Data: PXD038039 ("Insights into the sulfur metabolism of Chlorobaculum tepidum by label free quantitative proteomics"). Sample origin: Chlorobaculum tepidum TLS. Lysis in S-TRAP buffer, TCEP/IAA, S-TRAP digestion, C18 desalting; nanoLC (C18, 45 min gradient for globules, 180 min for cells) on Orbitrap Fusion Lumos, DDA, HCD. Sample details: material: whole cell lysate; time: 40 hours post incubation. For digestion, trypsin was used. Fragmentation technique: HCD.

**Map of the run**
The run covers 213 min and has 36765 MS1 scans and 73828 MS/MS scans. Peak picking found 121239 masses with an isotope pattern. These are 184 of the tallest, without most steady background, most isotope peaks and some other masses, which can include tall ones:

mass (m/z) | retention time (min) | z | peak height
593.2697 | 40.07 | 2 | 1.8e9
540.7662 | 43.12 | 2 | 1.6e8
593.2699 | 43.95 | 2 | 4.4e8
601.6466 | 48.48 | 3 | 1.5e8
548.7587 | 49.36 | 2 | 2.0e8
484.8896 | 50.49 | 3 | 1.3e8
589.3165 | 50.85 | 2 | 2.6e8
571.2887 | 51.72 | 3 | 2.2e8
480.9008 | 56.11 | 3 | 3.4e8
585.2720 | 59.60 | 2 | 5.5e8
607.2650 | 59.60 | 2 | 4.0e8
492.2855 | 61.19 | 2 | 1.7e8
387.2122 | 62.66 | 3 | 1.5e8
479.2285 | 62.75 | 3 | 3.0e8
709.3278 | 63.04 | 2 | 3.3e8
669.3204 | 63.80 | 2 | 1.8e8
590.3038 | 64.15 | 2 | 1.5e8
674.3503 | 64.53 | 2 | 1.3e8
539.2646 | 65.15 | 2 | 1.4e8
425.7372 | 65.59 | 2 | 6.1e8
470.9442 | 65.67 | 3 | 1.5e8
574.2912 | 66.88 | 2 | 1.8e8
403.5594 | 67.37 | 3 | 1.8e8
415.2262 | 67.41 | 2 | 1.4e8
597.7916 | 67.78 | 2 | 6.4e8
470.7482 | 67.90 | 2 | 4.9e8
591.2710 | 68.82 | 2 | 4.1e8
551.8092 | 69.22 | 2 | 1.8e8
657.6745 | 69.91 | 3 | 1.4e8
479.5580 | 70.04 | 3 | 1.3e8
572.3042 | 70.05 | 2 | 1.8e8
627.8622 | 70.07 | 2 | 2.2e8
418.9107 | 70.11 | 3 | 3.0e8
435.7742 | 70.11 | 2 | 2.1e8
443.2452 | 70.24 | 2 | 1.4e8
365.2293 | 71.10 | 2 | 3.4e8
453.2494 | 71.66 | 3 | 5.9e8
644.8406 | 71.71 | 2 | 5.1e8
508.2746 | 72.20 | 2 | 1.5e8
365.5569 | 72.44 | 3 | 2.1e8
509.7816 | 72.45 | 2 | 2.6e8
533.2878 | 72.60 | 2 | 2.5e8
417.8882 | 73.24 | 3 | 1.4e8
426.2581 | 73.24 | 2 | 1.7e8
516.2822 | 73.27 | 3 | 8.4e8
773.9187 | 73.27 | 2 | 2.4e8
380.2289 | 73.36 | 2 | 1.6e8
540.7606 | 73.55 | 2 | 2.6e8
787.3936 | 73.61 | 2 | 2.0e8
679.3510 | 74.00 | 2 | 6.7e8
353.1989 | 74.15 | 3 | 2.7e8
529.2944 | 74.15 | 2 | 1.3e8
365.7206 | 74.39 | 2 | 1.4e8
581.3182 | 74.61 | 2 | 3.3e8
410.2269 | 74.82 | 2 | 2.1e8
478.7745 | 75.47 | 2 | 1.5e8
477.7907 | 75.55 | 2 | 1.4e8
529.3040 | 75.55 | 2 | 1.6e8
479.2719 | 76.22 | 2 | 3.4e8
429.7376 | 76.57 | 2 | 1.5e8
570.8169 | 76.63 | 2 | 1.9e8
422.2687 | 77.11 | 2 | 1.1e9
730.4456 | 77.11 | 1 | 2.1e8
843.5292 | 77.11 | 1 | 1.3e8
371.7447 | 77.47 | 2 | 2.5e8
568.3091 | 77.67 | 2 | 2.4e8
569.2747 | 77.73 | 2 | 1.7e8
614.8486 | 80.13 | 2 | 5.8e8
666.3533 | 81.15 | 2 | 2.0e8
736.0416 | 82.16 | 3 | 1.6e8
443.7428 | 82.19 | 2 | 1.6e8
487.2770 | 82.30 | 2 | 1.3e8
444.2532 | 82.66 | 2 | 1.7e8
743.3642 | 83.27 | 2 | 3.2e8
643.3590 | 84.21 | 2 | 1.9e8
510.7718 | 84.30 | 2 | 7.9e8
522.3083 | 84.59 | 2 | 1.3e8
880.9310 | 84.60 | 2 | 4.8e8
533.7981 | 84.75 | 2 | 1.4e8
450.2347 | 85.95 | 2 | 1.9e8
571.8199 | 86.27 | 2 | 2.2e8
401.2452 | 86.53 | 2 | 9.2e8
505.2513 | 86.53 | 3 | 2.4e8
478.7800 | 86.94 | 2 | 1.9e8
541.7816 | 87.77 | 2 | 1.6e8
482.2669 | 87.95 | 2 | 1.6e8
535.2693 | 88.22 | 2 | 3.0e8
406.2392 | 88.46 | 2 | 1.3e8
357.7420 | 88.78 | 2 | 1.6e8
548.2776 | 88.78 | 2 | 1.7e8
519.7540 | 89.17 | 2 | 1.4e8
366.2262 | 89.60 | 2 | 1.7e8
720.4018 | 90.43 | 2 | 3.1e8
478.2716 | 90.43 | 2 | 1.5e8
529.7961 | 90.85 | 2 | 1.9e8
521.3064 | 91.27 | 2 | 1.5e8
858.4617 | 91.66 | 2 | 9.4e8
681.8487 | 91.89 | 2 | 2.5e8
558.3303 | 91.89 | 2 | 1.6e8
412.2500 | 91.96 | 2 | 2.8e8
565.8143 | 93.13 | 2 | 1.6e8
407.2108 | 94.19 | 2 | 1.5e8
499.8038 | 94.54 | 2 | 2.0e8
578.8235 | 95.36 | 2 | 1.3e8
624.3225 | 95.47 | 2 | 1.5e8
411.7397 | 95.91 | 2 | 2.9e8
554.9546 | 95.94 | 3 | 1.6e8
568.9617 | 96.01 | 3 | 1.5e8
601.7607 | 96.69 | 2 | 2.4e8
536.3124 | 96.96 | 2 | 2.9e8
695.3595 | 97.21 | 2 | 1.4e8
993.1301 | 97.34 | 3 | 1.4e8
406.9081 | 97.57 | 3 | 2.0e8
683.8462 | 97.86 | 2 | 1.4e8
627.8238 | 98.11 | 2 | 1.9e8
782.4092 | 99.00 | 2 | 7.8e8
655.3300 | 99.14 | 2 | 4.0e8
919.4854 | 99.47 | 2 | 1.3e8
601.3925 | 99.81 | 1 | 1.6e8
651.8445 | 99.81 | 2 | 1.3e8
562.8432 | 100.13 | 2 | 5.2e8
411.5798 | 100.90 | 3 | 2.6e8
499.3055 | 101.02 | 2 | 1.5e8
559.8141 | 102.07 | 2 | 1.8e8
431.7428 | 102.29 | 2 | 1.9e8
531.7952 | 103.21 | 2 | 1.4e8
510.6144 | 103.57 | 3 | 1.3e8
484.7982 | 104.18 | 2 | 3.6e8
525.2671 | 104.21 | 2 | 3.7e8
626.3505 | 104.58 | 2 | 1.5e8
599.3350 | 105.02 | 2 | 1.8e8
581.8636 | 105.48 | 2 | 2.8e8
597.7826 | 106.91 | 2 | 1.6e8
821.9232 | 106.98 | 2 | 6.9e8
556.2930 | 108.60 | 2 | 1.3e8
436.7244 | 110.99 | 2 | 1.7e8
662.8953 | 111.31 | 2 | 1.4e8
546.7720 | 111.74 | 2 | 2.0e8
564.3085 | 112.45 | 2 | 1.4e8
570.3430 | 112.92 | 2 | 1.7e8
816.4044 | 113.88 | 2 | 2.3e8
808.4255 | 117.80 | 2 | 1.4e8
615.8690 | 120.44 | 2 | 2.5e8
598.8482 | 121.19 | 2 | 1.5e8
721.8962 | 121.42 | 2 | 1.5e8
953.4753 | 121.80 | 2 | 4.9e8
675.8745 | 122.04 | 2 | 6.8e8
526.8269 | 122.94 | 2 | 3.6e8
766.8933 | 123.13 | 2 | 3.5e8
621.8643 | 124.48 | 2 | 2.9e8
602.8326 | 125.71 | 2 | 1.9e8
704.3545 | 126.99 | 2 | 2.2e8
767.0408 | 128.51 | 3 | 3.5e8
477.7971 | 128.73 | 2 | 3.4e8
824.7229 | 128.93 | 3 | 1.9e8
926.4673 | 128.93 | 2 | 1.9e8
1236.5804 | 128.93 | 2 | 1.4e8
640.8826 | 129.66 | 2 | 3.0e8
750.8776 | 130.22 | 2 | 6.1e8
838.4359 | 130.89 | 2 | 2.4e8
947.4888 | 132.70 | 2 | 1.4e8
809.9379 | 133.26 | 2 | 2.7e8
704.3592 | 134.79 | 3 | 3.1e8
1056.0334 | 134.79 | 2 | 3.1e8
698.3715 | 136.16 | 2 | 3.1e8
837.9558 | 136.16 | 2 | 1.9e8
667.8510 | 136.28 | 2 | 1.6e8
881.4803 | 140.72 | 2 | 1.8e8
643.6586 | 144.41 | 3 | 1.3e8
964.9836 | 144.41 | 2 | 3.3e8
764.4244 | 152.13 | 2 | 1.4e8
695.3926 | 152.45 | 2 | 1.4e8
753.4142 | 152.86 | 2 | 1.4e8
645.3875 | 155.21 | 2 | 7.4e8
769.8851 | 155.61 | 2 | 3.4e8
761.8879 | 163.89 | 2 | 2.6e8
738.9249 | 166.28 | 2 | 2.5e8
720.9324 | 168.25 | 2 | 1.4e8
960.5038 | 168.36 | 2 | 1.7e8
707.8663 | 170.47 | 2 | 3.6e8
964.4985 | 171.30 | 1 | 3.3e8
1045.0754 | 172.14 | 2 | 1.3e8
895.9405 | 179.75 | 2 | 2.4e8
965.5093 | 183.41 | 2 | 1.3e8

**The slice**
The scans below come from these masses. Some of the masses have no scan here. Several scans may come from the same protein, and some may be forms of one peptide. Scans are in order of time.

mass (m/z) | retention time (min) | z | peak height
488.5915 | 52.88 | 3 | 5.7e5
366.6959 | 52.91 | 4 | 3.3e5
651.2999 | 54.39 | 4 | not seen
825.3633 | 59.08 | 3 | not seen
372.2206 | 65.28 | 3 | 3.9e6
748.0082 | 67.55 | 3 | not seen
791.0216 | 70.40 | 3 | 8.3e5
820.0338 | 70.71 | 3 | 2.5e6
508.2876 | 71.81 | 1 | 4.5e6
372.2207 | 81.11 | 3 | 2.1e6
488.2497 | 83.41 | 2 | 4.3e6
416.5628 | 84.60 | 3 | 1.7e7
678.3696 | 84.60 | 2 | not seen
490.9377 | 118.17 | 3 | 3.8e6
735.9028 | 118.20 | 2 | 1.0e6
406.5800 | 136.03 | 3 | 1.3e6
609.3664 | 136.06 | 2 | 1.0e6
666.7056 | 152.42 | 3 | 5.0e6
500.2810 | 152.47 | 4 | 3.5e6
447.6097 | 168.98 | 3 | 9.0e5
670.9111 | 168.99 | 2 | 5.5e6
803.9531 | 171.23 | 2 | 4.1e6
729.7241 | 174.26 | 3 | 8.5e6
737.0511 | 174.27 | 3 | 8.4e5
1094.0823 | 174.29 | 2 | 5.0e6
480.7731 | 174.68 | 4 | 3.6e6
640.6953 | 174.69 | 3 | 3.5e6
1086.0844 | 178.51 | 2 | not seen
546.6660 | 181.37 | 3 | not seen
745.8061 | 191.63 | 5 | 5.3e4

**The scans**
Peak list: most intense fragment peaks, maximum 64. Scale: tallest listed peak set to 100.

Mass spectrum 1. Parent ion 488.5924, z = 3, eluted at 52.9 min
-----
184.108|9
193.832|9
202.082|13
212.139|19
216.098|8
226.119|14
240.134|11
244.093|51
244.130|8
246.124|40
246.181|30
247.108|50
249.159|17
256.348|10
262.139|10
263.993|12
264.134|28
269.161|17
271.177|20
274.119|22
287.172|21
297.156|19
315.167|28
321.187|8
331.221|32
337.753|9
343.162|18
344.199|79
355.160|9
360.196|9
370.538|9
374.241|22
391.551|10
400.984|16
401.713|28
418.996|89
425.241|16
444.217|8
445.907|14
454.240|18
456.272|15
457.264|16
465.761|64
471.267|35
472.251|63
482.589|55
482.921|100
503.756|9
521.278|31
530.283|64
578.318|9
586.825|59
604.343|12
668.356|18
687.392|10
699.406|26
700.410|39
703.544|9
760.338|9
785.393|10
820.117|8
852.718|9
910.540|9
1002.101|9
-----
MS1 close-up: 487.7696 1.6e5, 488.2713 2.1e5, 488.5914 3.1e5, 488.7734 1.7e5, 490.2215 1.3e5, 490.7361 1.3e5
Interpreted peaks:
mz,ion
331.221,y2
687.392,y6
344.199,y6²⁺
401.713,y7²⁺
465.761,y8²⁺
530.283,y9²⁺
586.825,y10²⁺
391.551,y10³⁺
668.356,y11²⁺
445.907,y11³⁺
785.393,y7-NH3
521.278,y9-H2O²⁺
274.119,b2-H2O
444.217,b8-H2O²⁺
264.134,a2
482.589,prec-H2O³⁺
482.921,prec-NH3³⁺
244.093,DGA internal
244.130,KD internal
Possible peptides:
1. QYIEKDGALDRR, 99%
Protein: ATP-dependent Clp protease, ATP-binding subunit ClpC (clpC, Q8KFX9)

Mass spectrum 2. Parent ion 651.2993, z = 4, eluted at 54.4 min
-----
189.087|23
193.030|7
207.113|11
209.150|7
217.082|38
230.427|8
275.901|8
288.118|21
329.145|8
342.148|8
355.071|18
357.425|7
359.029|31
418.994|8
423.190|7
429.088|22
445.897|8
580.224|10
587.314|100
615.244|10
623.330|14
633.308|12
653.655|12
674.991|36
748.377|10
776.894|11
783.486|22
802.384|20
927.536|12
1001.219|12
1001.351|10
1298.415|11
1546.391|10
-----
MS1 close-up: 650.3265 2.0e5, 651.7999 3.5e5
Interpreted peaks:
mz,ion
783.486,y7
927.536,y9
623.330,y13²⁺
748.377,y15²⁺
776.894,y16²⁺
674.991,y20³⁺
217.082,b2
288.118,b3
580.224,b5
189.087,a2
329.145,SGSP internal
342.148,PPM[Oxidation] internal
615.244,PPM[Oxidation]EGS internal
Possible peptides:
1. SEAYEPPM[Oxidation]EGSYSSGSGSPARPSKK, 90%
Protein: ATP-dependent Clp protease, ATP-binding subunit ClpC (clpC, Q8KFX9)

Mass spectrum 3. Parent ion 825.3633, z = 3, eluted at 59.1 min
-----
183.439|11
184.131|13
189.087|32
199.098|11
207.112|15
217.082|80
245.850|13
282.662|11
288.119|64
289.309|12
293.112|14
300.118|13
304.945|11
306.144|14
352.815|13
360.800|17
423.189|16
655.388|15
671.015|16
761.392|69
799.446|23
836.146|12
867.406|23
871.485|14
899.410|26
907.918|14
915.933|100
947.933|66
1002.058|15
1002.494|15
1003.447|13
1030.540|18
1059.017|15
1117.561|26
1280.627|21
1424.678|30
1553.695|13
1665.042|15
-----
Compared with scan 2, this peptide measures about 128.10 Da lighter. Recurring here: scan 2's b2 and b3. Moved by the same mass: that scan's y7 to 655.388 (y6 here), y9 to 799.446 (y8 here).
Interpreted peaks:
mz,ion
655.388,y6
799.446,y8
1030.540,y11
1117.561,y12
1280.627,y13
1424.678,y15
899.410,y18²⁺
947.933,y19²⁺
217.082,b2
288.119,b3
867.406,y18-CH4SO²⁺
915.933,y19-CH4SO²⁺
1003.447,y20-H2O²⁺
189.087,a2
293.112,YE internal
Possible peptides:
1. SEAYEPPM[Oxidation]EGSYSSGSGSPARPSK, 90%
Protein: ATP-dependent Clp protease, ATP-binding subunit ClpC (clpC, Q8KFX9)

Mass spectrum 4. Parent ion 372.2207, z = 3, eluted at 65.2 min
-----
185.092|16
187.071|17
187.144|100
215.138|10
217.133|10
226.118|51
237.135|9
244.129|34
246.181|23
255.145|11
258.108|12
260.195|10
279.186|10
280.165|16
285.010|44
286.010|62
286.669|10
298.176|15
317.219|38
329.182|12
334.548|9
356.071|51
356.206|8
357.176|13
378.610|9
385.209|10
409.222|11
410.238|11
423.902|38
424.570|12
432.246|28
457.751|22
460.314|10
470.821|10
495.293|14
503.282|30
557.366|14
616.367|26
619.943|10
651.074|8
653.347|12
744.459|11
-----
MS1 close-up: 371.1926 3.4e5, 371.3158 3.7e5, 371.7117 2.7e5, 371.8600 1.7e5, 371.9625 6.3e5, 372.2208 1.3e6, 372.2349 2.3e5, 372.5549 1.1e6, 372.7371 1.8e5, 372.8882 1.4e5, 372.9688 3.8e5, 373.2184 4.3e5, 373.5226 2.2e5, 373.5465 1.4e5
Interpreted peaks: none made
Possible peptides: no confident match

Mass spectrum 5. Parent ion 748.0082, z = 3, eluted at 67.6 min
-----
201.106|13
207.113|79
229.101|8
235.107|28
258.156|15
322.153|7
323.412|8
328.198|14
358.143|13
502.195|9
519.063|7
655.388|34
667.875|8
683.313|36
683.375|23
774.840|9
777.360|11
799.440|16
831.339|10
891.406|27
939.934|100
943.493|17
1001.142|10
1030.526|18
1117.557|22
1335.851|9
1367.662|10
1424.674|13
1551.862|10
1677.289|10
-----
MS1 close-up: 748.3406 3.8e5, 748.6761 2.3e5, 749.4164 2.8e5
Against scan 3, the neutral mass is about 232.07 Da lighter. Shared peaks include that scan's y6, y8, y11, y12 and y15.
Interpreted peaks:
mz,ion
655.388,y6
328.198,y6²⁺
799.440,y8
943.493,y10
1030.526,y11
1117.557,y12
1367.662,y14
1424.674,y15
777.360,y16²⁺
891.406,y18²⁺
939.934,y19²⁺
235.107,b2
207.113,a2
201.106,PM-CO internal
229.101,PM internal
358.143,PME internal
502.195,PMEGS internal
Possible peptides:
1. AYEPPMEGSYSSGSGSPARPSK, 99%
Protein: ATP-dependent Clp protease, ATP-binding subunit ClpC (clpC, Q8KFX9)

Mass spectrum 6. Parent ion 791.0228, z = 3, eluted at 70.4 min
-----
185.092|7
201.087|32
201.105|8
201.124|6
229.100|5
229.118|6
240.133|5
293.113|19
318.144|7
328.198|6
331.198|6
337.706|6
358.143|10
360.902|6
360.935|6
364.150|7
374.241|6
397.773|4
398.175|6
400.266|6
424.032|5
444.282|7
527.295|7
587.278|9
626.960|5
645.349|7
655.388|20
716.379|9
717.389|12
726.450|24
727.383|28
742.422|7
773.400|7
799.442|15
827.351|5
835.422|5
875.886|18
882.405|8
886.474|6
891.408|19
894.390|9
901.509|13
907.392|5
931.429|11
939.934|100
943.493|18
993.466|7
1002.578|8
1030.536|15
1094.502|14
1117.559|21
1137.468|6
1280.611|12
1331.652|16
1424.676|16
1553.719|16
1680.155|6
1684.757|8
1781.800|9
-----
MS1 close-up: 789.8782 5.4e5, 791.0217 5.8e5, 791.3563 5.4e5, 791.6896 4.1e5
Relative to scan 5, the neutral mass is about 129.04 Da heavier. Shared peaks include that scan's y6²⁺, y8, y10, y11, y12, y15, y18²⁺ and y19²⁺. Moved by the same mass: scan 5's b2 to 364.150 (b3 here).
Interpreted peaks:
mz,ion
331.198,y3
655.388,y6
328.198,y6²⁺
742.422,y7
799.442,y8
886.474,y9
943.493,y10
1030.536,y11
1117.559,y12
1280.611,y13
1424.676,y15
1553.719,y16
1684.757,y17
1781.800,y18
891.408,y18²⁺
939.934,y19²⁺
201.087,b2
364.150,b3
882.405,y18-H2O²⁺
931.429,y19-NH3²⁺
185.092,SP internal
201.105,PM-CO internal
229.100,PM internal
293.113,YE internal
358.143,PME internal
Possible peptides:
1. EAYEPPMEGSYSSGSGSPARPSK, 99%
Protein: ATP-dependent Clp protease, ATP-binding subunit ClpC (clpC, Q8KFX9)

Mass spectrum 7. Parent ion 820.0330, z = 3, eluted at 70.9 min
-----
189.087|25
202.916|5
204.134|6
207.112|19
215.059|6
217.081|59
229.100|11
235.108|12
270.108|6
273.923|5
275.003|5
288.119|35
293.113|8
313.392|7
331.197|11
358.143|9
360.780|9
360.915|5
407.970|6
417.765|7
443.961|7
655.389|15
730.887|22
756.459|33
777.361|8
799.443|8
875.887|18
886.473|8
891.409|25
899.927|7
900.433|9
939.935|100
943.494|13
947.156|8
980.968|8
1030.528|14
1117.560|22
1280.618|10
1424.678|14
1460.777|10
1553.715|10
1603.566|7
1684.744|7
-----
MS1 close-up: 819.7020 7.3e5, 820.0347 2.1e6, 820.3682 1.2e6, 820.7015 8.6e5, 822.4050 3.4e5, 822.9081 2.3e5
Relative to scan 3, this peptide measures about 15.99 Da lighter. Shared peaks include that scan's b2, b3, y6, y8, y11, y12, y13 and y15. Moved by the same mass, divided by the ion's charge: scan 3's y18²⁺ to 891.409, y19²⁺ to 939.935.
Interpreted peaks:
mz,ion
331.197,y3
655.389,y6
799.443,y8
886.473,y9
943.494,y10
1030.528,y11
1117.560,y12
1280.618,y13
1424.678,y15
1553.715,y16
777.361,y16²⁺
1684.744,y17
891.409,y18²⁺
939.935,y19²⁺
217.081,b2
288.119,b3
270.108,b3-H2O
189.087,a2
207.112,AY-CO internal
229.100,PM internal
235.108,AY internal
293.113,YE internal
358.143,PME internal
Possible peptides:
1. SEAYEPPMEGSYSSGSGSPARPSK, 99%
Protein: ATP-dependent Clp protease, ATP-binding subunit ClpC (clpC, Q8KFX9)

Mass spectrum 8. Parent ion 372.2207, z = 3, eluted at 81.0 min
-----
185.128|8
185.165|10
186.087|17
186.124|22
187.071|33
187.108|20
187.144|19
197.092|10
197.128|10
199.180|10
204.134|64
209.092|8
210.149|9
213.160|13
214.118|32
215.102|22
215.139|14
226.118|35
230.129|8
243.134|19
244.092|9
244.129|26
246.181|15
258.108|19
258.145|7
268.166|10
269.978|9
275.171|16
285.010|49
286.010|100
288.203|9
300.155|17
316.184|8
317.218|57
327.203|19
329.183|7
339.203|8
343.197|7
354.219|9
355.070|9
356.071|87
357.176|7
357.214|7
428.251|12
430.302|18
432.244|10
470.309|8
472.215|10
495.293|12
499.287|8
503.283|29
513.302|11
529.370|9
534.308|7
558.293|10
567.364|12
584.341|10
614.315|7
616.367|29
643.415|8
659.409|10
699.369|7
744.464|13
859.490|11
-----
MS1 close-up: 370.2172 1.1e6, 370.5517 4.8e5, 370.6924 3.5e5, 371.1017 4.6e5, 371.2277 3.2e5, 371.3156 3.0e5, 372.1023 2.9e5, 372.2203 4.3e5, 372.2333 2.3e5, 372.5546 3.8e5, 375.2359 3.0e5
Interpreted peaks: none made
Possible peptides: unidentified

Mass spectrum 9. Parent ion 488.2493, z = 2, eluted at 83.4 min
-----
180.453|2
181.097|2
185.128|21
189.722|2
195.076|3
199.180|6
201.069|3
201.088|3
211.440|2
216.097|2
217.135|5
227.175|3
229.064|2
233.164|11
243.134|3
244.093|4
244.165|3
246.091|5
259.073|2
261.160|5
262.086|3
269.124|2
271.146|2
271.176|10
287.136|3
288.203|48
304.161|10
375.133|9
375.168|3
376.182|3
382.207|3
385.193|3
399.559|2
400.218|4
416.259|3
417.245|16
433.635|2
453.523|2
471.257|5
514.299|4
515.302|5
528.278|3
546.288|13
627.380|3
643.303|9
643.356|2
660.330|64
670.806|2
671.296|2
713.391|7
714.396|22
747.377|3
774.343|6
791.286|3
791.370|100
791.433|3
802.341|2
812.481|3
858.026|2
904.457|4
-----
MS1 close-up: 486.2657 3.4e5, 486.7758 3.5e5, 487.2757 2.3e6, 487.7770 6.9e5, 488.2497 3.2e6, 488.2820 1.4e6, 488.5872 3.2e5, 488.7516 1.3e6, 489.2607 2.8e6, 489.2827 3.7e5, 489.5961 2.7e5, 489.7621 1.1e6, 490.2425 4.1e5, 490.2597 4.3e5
Interpreted peaks:
mz,ion
304.161,y2
417.245,y3
546.288,y4
660.330,y5
791.370,y6
904.457,y7
185.128,b2
287.136,y2-NH3
400.218,y3-NH3
528.278,y4-H2O
643.303,y5-NH3
774.343,y6-NH3
216.097,NE-CO internal
243.134,EL internal
244.093,NE internal
246.091,MN internal
375.133,MNE internal
Possible peptides:
1. ALMNELER, 99%
Protein: ATP-dependent Clp protease, ATP-binding subunit ClpC (clpC, Q8KFX9)

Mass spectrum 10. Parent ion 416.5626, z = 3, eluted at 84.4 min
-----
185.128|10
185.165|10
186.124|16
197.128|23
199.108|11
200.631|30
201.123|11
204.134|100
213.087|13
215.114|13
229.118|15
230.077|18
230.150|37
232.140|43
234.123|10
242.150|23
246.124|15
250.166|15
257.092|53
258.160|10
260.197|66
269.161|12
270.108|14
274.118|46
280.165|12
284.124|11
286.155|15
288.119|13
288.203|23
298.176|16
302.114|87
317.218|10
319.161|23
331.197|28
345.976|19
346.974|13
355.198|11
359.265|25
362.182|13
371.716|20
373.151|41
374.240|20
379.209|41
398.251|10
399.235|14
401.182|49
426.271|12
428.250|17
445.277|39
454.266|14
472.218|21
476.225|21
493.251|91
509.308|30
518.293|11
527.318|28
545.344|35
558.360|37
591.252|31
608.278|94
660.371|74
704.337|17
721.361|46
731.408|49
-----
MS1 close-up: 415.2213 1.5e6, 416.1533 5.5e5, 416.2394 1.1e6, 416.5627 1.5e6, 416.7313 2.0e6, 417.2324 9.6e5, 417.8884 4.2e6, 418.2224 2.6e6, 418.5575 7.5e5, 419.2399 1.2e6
Interpreted peaks:
mz,ion
232.140,y2
379.209,y3
493.251,y4
608.278,y5
721.361,y6
230.150,b2
331.197,b3
428.250,b4
527.318,b5
215.114,y2-NH3
362.182,y3-NH3
476.225,y4-NH3
591.252,y5-NH3
704.337,y6-NH3
509.308,b5-H2O
280.165,TPV-H2O internal
298.176,TPV internal
426.271,KTPV internal
Possible peptides:
1. TKTPVLDNFGR, 99%
Protein: ATP-dependent Clp protease, ATP-binding subunit ClpC (clpC, Q8KFX9)

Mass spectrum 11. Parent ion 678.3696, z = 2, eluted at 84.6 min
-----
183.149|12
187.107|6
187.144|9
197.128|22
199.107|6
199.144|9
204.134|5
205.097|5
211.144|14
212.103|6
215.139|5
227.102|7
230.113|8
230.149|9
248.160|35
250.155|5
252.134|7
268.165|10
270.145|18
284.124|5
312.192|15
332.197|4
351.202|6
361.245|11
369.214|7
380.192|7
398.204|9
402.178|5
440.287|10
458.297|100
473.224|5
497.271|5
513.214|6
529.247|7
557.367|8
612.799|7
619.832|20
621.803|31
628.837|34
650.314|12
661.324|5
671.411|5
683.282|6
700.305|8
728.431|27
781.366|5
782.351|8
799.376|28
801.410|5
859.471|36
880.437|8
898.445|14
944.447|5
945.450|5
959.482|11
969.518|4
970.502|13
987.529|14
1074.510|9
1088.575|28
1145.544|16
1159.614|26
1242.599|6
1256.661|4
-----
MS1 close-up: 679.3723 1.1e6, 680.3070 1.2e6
Interpreted peaks:
mz,ion
248.160,y2
361.245,y3
458.297,y4
557.367,y5
671.411,y6
728.431,y7
859.471,y8
987.529,y9
1088.575,y10
1159.614,y11
1256.661,y12
628.837,y12²⁺
197.128,b2
268.165,b3
369.214,b4
497.271,b5
799.376,b8
898.445,b9
230.149,y2-H2O
440.287,y4-H2O
969.518,y9-H2O
970.502,y9-NH3
619.832,y12-H2O²⁺
250.155,b3-H2O
351.202,b4-H2O
781.366,b8-H2O
782.351,b8-NH3
880.437,b9-H2O
183.149,PL-CO internal
187.144,LT-CO internal
211.144,PL internal
212.103,TQ-H2O internal
215.139,LT internal
230.113,TQ internal
252.134,PAT-H2O internal
270.145,PAT internal
312.192,PLT internal
398.204,PATQ internal
402.178,MGNV internal
529.247,PATQM internal
Possible peptides:
1. VPATQMGNVPLTK, 99%
Protein: ATP-dependent Clp protease, ATP-binding subunit ClpC (clpC, Q8KFX9)

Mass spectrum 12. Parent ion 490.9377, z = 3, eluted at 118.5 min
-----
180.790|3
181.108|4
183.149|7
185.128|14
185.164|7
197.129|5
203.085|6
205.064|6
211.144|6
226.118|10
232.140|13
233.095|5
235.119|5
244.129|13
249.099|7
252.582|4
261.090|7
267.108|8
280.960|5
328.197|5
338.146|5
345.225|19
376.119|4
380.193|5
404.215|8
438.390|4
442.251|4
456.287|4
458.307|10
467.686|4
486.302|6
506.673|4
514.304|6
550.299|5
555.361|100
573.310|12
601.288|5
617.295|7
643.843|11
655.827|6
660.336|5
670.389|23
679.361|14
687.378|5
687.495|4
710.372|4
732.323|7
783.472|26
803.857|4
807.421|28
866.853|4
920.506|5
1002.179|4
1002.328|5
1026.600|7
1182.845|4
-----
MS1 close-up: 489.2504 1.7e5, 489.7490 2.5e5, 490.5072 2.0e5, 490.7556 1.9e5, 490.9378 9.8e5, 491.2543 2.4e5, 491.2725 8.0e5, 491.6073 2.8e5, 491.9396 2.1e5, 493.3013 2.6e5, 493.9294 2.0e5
Interpreted peaks:
mz,ion
232.140,y2
345.225,y3
458.307,y4
555.361,y5
670.389,y6
783.472,y7
456.287,y8²⁺
1026.600,y9
643.843,y11²⁺
679.361,y12²⁺
185.128,b2
328.197,y3-NH3
183.149,PI-CO internal
203.085,AM internal
211.144,PI internal
233.095,ME-CO internal
244.129,DK internal
261.090,ME internal
376.119,MED internal
Possible peptides:
1. LAMEDKLDPIIGR, 99%
Protein: ATP-dependent Clp protease, ATP-binding subunit ClpC (clpC, Q8KFX9)

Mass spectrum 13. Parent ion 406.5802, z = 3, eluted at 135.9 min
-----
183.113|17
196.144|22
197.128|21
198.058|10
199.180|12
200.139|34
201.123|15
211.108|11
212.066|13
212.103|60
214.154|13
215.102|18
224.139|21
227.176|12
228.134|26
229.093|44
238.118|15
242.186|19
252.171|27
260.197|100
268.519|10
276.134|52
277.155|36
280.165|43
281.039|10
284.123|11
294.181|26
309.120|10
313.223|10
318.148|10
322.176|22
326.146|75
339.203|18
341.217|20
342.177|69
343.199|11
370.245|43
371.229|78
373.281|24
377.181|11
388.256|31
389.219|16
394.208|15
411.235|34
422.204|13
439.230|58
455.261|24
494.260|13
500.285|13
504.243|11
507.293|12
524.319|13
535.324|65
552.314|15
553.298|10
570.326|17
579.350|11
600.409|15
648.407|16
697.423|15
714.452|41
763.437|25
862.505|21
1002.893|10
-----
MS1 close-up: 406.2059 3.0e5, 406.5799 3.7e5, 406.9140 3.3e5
Interpreted peaks:
mz,ion
260.197,y2
388.256,y3
535.324,y4
648.407,y5
763.437,y6
862.505,y7
228.134,b2
570.326,b5
242.186,y2-H2O
370.245,y3-H2O
371.229,y3-NH3
211.108,b2-NH3
339.203,b3-NH3
552.314,b5-H2O
553.298,b5-NH3
277.155,b5-NH3²⁺
200.139,a2
343.199,KVD internal
389.219,LFQ internal
504.243,DLFQ internal
Possible peptides:
1. NLKVDLFQLK, 99%
Protein: ATP-dependent Clp protease, ATP-binding subunit ClpC (clpC, Q8KFX9)

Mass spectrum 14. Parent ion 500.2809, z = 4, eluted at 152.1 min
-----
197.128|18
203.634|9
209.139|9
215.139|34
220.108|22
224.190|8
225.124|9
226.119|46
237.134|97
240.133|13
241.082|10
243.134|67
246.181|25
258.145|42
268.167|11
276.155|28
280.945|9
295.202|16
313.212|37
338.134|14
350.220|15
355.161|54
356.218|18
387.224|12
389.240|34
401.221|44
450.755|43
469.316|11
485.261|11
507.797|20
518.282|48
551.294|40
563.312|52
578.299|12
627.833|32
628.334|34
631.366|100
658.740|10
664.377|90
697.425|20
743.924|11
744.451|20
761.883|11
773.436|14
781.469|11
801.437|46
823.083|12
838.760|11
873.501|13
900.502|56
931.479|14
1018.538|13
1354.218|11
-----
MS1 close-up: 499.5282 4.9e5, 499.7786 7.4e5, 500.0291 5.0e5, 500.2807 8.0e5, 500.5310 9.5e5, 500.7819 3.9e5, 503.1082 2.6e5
Interpreted peaks:
mz,ion
276.155,y2
389.240,y3
518.282,y4
631.366,y5
744.451,y6
873.501,y7
237.134,b2
350.220,b3
551.294,b5
664.377,b6
801.437,b7
401.221,b7²⁺
900.502,b8
450.755,b8²⁺
563.312,b10²⁺
627.833,b11²⁺
258.145,y2-H2O
209.139,a2
197.128,VP internal
215.139,EI-CO internal
225.124,EI-H2O internal
226.119,PQ internal
243.134,EI internal
355.161,PQE internal
356.218,EIL internal
485.261,EILE internal
628.334,b11²⁺ isotope
Possible peptides:
1. VHLSNIHVPQEILELEK, 99%
Protein: ATP-dependent Clp protease, ATP-binding subunit ClpC (clpC, Q8KFX9)

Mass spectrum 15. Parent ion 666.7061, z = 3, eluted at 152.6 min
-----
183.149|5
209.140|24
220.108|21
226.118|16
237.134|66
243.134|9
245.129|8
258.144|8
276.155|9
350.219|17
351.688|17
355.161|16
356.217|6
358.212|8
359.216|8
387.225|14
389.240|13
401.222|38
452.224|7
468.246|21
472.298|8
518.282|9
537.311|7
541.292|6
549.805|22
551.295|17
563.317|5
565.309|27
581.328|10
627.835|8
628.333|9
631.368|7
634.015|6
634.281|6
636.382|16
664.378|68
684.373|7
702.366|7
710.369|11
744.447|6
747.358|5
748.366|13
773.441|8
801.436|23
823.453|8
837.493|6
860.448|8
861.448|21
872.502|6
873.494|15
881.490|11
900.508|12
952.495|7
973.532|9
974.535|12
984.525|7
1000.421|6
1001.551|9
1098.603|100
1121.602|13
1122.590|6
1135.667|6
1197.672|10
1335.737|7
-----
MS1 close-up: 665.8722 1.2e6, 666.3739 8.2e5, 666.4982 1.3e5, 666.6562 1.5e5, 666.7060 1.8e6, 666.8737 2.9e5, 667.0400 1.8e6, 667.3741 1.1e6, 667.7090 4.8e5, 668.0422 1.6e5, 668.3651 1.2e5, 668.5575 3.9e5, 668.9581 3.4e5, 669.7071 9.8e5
The same neutral mass as scan 14, at another charge. The peaks in common include that scan's b10²⁺, b11²⁺, y2, y3, y4, y5, y6 and y7.
Interpreted peaks:
mz,ion
276.155,y2
389.240,y3
518.282,y4
631.368,y5
744.447,y6
873.494,y7
1001.551,y8
1098.603,y9
549.805,y9²⁺
1197.672,y10
881.490,y15²⁺
237.134,b2
350.219,b3
551.295,b5
664.378,b6
801.436,b7
401.222,b7²⁺
900.508,b8
563.317,b10²⁺
627.835,b11²⁺
684.373,b12²⁺
258.144,y2-H2O
984.525,y8-NH3
541.292,y9-NH3²⁺
209.140,a2
636.382,a6
773.441,a7
226.118,PQ internal
243.134,EI internal
355.161,PQE internal
356.217,EIL internal
452.224,HLSN internal
468.246,PQEI internal
581.328,PQEIL internal
710.369,PQEILE internal
628.333,b11²⁺ isotope
Possible peptides:
1. VHLSNIHVPQEILELEK, 99%
Protein: ATP-dependent Clp protease, ATP-binding subunit ClpC (clpC, Q8KFX9)

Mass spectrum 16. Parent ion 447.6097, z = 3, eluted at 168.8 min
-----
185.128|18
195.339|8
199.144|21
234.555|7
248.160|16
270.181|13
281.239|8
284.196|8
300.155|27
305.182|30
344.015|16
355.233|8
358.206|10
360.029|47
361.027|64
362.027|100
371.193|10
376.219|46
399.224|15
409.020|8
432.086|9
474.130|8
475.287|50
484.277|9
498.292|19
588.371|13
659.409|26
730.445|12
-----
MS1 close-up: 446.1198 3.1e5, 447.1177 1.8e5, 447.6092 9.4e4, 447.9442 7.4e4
Interpreted peaks:
mz,ion
248.160,y2
305.182,y3
376.219,y4
475.287,y5
588.371,y6
659.409,y7
730.445,y8
199.144,b2
270.181,b3
498.292,b5
358.206,y4-H2O
185.128,AL internal
284.196,VAL internal
300.155,ALD internal
355.233,AALV internal
371.193,DLAA internal
399.224,VALD internal
Possible peptides:
1. VVALDLAALVAGTK, 99%
Protein: ATP-dependent Clp protease, ATP-binding subunit ClpC (clpC, Q8KFX9)

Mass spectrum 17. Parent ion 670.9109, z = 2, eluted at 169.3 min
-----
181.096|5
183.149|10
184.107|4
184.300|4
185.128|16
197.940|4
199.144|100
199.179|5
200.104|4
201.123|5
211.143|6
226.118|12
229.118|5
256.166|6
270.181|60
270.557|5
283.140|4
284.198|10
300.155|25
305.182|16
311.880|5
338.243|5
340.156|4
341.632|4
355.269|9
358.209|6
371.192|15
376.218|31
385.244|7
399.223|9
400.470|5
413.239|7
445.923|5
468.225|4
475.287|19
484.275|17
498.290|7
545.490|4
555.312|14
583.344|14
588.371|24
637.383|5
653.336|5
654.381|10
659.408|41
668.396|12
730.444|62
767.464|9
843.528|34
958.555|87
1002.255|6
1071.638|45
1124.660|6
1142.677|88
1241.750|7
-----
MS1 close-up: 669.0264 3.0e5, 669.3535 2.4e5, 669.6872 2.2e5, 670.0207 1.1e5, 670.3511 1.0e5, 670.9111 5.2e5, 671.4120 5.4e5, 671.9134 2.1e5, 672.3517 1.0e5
Same neutral mass as scan 16, in a different charge state. The peaks in common include that scan's b3, b5, y3, y4, y5, y6, y7 and y8.
Interpreted peaks:
mz,ion
305.182,y3
376.218,y4
475.287,y5
588.371,y6
659.408,y7
730.444,y8
843.528,y9
958.555,y10
1071.638,y11
1142.677,y12
1241.750,y13
199.144,b2
270.181,b3
498.290,b5
358.209,y4-H2O
1124.660,y12-H2O
185.128,AL internal
201.123,LD-CO internal
229.118,LD internal
256.166,LAA internal
284.198,VAL internal
300.155,ALD internal
371.192,DLAA internal
399.223,VALD internal
413.239,ALDL internal
Possible peptides:
1. VVALDLAALVAGTK, 99%
Protein: ATP-dependent Clp protease, ATP-binding subunit ClpC (clpC, Q8KFX9)

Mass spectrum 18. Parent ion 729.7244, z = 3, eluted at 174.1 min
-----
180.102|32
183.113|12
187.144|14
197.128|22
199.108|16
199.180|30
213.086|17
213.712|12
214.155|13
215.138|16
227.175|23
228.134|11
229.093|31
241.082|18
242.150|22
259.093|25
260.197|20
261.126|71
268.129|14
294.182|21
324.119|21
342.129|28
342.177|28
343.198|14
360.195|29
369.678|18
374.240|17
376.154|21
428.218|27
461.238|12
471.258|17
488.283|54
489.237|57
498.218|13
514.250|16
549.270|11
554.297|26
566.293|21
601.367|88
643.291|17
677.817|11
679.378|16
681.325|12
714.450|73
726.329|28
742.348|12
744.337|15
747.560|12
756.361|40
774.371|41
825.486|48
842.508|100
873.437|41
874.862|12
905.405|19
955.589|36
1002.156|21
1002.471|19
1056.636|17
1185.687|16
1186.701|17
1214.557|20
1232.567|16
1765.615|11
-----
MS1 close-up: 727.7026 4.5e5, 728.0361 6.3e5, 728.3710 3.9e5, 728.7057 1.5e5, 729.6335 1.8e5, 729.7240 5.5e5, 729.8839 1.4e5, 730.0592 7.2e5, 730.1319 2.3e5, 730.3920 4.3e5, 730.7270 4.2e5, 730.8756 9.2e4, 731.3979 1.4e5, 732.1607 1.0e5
Interpreted peaks:
mz,ion
260.197,y2
374.240,y3
488.283,y4
601.367,y5
714.450,y6
842.508,y7
955.589,y8
1056.636,y9
1185.687,y10
261.126,b2
360.195,b3
489.237,b4
774.371,b7
873.437,b8
1002.471,b9
1232.567,b11
471.258,y4-NH3
825.486,y7-NH3
197.128,b2-CH4SO
756.361,b7-H2O
1214.557,b11-H2O
187.144,TI-CO internal
199.108,PT internal
199.180,IL-CO internal
214.155,IQ-CO internal
215.138,TI internal
227.175,IL internal
228.134,LN internal
229.093,NN internal
241.082,EE-H2O internal
242.150,IQ internal
259.093,EE internal
342.177,LNN internal
343.198,TIQ internal
376.154,M[Oxidation]VE internal
514.250,PTSVE internal
643.291,PTSVEE internal
Possible peptides:
1. IM[Oxidation]VEPTSVEETIQILNNIK, 99%
Protein: ATP-dependent Clp protease, ATP-binding subunit ClpC (clpC, Q8KFX9)

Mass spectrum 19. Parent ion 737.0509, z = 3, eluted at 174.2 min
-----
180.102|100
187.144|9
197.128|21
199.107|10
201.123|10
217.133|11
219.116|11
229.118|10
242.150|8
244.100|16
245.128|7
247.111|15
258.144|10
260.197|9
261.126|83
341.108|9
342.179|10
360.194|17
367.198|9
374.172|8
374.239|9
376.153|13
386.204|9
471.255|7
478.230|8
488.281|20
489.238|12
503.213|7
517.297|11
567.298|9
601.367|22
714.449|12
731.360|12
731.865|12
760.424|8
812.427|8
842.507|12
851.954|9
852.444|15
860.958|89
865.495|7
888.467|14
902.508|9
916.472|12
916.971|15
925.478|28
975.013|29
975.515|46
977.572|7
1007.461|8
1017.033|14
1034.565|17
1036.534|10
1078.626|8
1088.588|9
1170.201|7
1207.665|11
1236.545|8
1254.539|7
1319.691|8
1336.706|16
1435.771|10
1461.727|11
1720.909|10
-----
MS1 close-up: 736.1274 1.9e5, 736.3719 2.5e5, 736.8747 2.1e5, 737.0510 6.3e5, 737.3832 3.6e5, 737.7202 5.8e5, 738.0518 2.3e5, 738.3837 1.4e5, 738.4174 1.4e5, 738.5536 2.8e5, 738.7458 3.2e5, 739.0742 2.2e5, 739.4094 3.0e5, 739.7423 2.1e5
Interpreted peaks: none made
Possible peptides: unassigned

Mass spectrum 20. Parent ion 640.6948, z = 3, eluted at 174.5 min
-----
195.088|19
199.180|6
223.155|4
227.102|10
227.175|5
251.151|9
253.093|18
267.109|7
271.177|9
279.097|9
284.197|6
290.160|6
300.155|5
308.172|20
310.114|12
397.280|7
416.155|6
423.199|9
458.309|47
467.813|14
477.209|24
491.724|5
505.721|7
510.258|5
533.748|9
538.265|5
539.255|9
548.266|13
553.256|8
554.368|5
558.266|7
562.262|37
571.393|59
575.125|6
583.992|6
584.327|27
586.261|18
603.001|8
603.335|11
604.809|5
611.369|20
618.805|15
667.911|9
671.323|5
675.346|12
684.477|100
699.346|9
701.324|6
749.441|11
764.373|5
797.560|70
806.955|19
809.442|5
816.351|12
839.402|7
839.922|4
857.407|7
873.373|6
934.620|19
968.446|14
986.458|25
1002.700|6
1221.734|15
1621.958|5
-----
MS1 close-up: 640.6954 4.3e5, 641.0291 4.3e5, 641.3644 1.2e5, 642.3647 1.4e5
Interpreted peaks:
mz,ion
458.309,y4
571.393,y5
684.477,y6
797.560,y7
934.620,y8
467.813,y8²⁺
1221.734,y11
611.369,y11²⁺
667.911,y12²⁺
749.441,y13²⁺
806.955,y14²⁺
583.992,y15³⁺
603.001,y16³⁺
308.172,b3
423.199,b4
586.261,b5
699.346,b6
857.407,b8
986.458,b9
562.262,b10²⁺
618.805,b11²⁺
675.346,b12²⁺
271.177,y2-NH3
554.368,y5-NH3
290.160,b3-H2O
839.402,b8-H2O
968.446,b9-H2O
553.256,b10-H2O²⁺
558.266,a5
195.088,GH internal
199.180,LL-CO internal
223.155,HL-CO internal
227.175,LL internal
251.151,HL internal
253.093,HD internal
267.109,EH internal
279.097,DY internal
284.197,LLG internal
310.114,GHD internal
397.280,LLLG internal
416.155,HDY internal
603.335,y16³⁺ isotope
Possible peptides:
1. LGHDYIGTEHLLLGLIR, 99%
Protein: ATP-dependent Clp protease, ATP-binding subunit ClpC (clpC, Q8KFX9)

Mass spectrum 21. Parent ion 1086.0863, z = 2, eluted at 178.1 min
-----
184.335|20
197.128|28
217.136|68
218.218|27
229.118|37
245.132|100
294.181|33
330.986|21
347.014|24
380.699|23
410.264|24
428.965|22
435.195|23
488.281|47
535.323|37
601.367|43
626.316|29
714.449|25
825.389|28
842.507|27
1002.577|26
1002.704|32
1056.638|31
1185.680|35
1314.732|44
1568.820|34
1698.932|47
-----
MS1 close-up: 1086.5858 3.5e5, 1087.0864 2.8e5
Compared with scan 18, this peptide measures about 15.99 Da lighter. The peaks in common include that scan's y4, y5, y6, y7, y9 and y10. Moved by the same mass: scan 18's b2 to 245.132.
Interpreted peaks:
mz,ion
488.281,y4
601.367,y5
714.449,y6
842.507,y7
1056.638,y9
1185.680,y10
1314.732,y11
1698.932,y15
245.132,b2
217.136,a2
229.118,VE internal
Possible peptides:
1. IMVEPTSVEETIQILNNIK, 99%
Protein: ATP-dependent Clp protease, ATP-binding subunit ClpC (clpC, Q8KFX9)

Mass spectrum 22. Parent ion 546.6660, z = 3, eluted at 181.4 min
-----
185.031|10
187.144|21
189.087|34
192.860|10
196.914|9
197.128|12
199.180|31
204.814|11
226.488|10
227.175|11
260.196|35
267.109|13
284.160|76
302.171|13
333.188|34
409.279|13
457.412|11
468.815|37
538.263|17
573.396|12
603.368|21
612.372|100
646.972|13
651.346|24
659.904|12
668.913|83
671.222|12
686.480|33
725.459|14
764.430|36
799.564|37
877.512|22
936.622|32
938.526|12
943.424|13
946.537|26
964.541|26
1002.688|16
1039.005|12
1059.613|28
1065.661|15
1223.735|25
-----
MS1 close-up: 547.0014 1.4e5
Interpreted peaks:
mz,ion
260.196,y2
187.144,y3²⁺
573.396,y5
686.480,y6
799.564,y7
936.622,y8
468.815,y8²⁺
1065.661,y9
1223.735,y11
612.372,y11²⁺
668.913,y12²⁺
725.459,y13²⁺
189.087,b2
302.171,b3
603.368,y11-H2O²⁺
659.904,y12-H2O²⁺
284.160,b3-H2O
199.180,II-CO internal
227.175,II internal
267.109,EH internal
Possible peptides:
1. STIIGTEHLLLSILK, 99%
Protein: ATP-dependent Clp protease, ATP-binding subunit ClpC (clpC, Q8KFX9)

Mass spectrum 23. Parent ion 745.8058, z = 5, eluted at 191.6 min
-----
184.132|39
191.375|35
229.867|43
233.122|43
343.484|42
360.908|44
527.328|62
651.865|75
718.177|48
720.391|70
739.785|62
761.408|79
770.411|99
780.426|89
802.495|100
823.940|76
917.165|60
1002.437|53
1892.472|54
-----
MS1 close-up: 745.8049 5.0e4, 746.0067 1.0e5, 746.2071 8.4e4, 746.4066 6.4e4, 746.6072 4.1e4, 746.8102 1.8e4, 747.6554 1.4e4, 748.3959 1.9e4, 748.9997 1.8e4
Interpreted peaks:
mz,ion
527.328,y5
802.495,y7
651.865,y12²⁺
780.426,y15²⁺
823.940,y16²⁺
770.411,b13²⁺
761.408,b13-H2O²⁺
Possible peptides:
1. SRDVILFIDELHTIIGAGGASGSLDASNIFKPALAR, 60%
2. none of these, 40%
Protein: ATP-dependent Clp protease, ATP-binding subunit ClpC (clpC, Q8KFX9), if the peptide is right

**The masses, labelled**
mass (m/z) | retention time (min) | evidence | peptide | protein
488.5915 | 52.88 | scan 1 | QYIEKDGALDRR | clpC
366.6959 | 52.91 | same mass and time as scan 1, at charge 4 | QYIEKDGALDRR | clpC
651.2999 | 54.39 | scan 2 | SEAYEPPM[Oxidation]EGSYSSGSGSPARPSKK | clpC
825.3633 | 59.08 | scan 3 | SEAYEPPM[Oxidation]EGSYSSGSGSPARPSK | clpC
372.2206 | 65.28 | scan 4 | unlabelled | -
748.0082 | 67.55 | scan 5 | AYEPPMEGSYSSGSGSPARPSK | clpC
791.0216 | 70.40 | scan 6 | EAYEPPMEGSYSSGSGSPARPSK | clpC
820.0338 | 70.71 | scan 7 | SEAYEPPMEGSYSSGSGSPARPSK | clpC
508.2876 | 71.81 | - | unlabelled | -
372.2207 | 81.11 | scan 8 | unlabelled | -
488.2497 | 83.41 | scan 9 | ALMNELER | clpC
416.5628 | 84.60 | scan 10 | TKTPVLDNFGR | clpC
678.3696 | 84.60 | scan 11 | VPATQMGNVPLTK | clpC
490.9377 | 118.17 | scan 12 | LAMEDKLDPIIGR | clpC
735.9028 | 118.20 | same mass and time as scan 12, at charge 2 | LAMEDKLDPIIGR | clpC
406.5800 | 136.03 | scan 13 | NLKVDLFQLK | clpC
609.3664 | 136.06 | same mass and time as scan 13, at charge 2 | NLKVDLFQLK | clpC
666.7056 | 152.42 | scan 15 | VHLSNIHVPQEILELEK | clpC
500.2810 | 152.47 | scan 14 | VHLSNIHVPQEILELEK | clpC
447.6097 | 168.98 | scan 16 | VVALDLAALVAGTK | clpC
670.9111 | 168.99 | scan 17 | VVALDLAALVAGTK | clpC
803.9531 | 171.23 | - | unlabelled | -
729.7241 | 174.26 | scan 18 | IM[Oxidation]VEPTSVEETIQILNNIK | clpC
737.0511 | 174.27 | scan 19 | unlabelled | -
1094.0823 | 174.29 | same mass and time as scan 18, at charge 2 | IM[Oxidation]VEPTSVEETIQILNNIK | clpC
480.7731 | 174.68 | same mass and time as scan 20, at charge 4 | LGHDYIGTEHLLLGLIR | clpC
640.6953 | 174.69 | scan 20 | LGHDYIGTEHLLLGLIR | clpC
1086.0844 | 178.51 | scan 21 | IMVEPTSVEETIQILNNIK | clpC
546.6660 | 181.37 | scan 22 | STIIGTEHLLLSILK | clpC
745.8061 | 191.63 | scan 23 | SRDVILFIDELHTIIGAGGASGSLDASNIFKPALAR (uncertain) | clpC, if the peptide is right

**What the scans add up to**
- Scans 1, 2, 3, 5, 6, 7, 9, 10, 11, 12, 13, 14, 15, 16, 17, 18, 20, 21 and 22: 15 peptides of ATP-dependent Clp protease, ATP-binding subunit ClpC (clpC, Q8KFX9). These scans cover residues 23-39, 51-60, 71-83, 101-115, 147-171, 180-190, 195-207, 261-274, 285-292, 344-355, 359-377 and 424-440 of its 854 residues. Scan 23 may belong here too.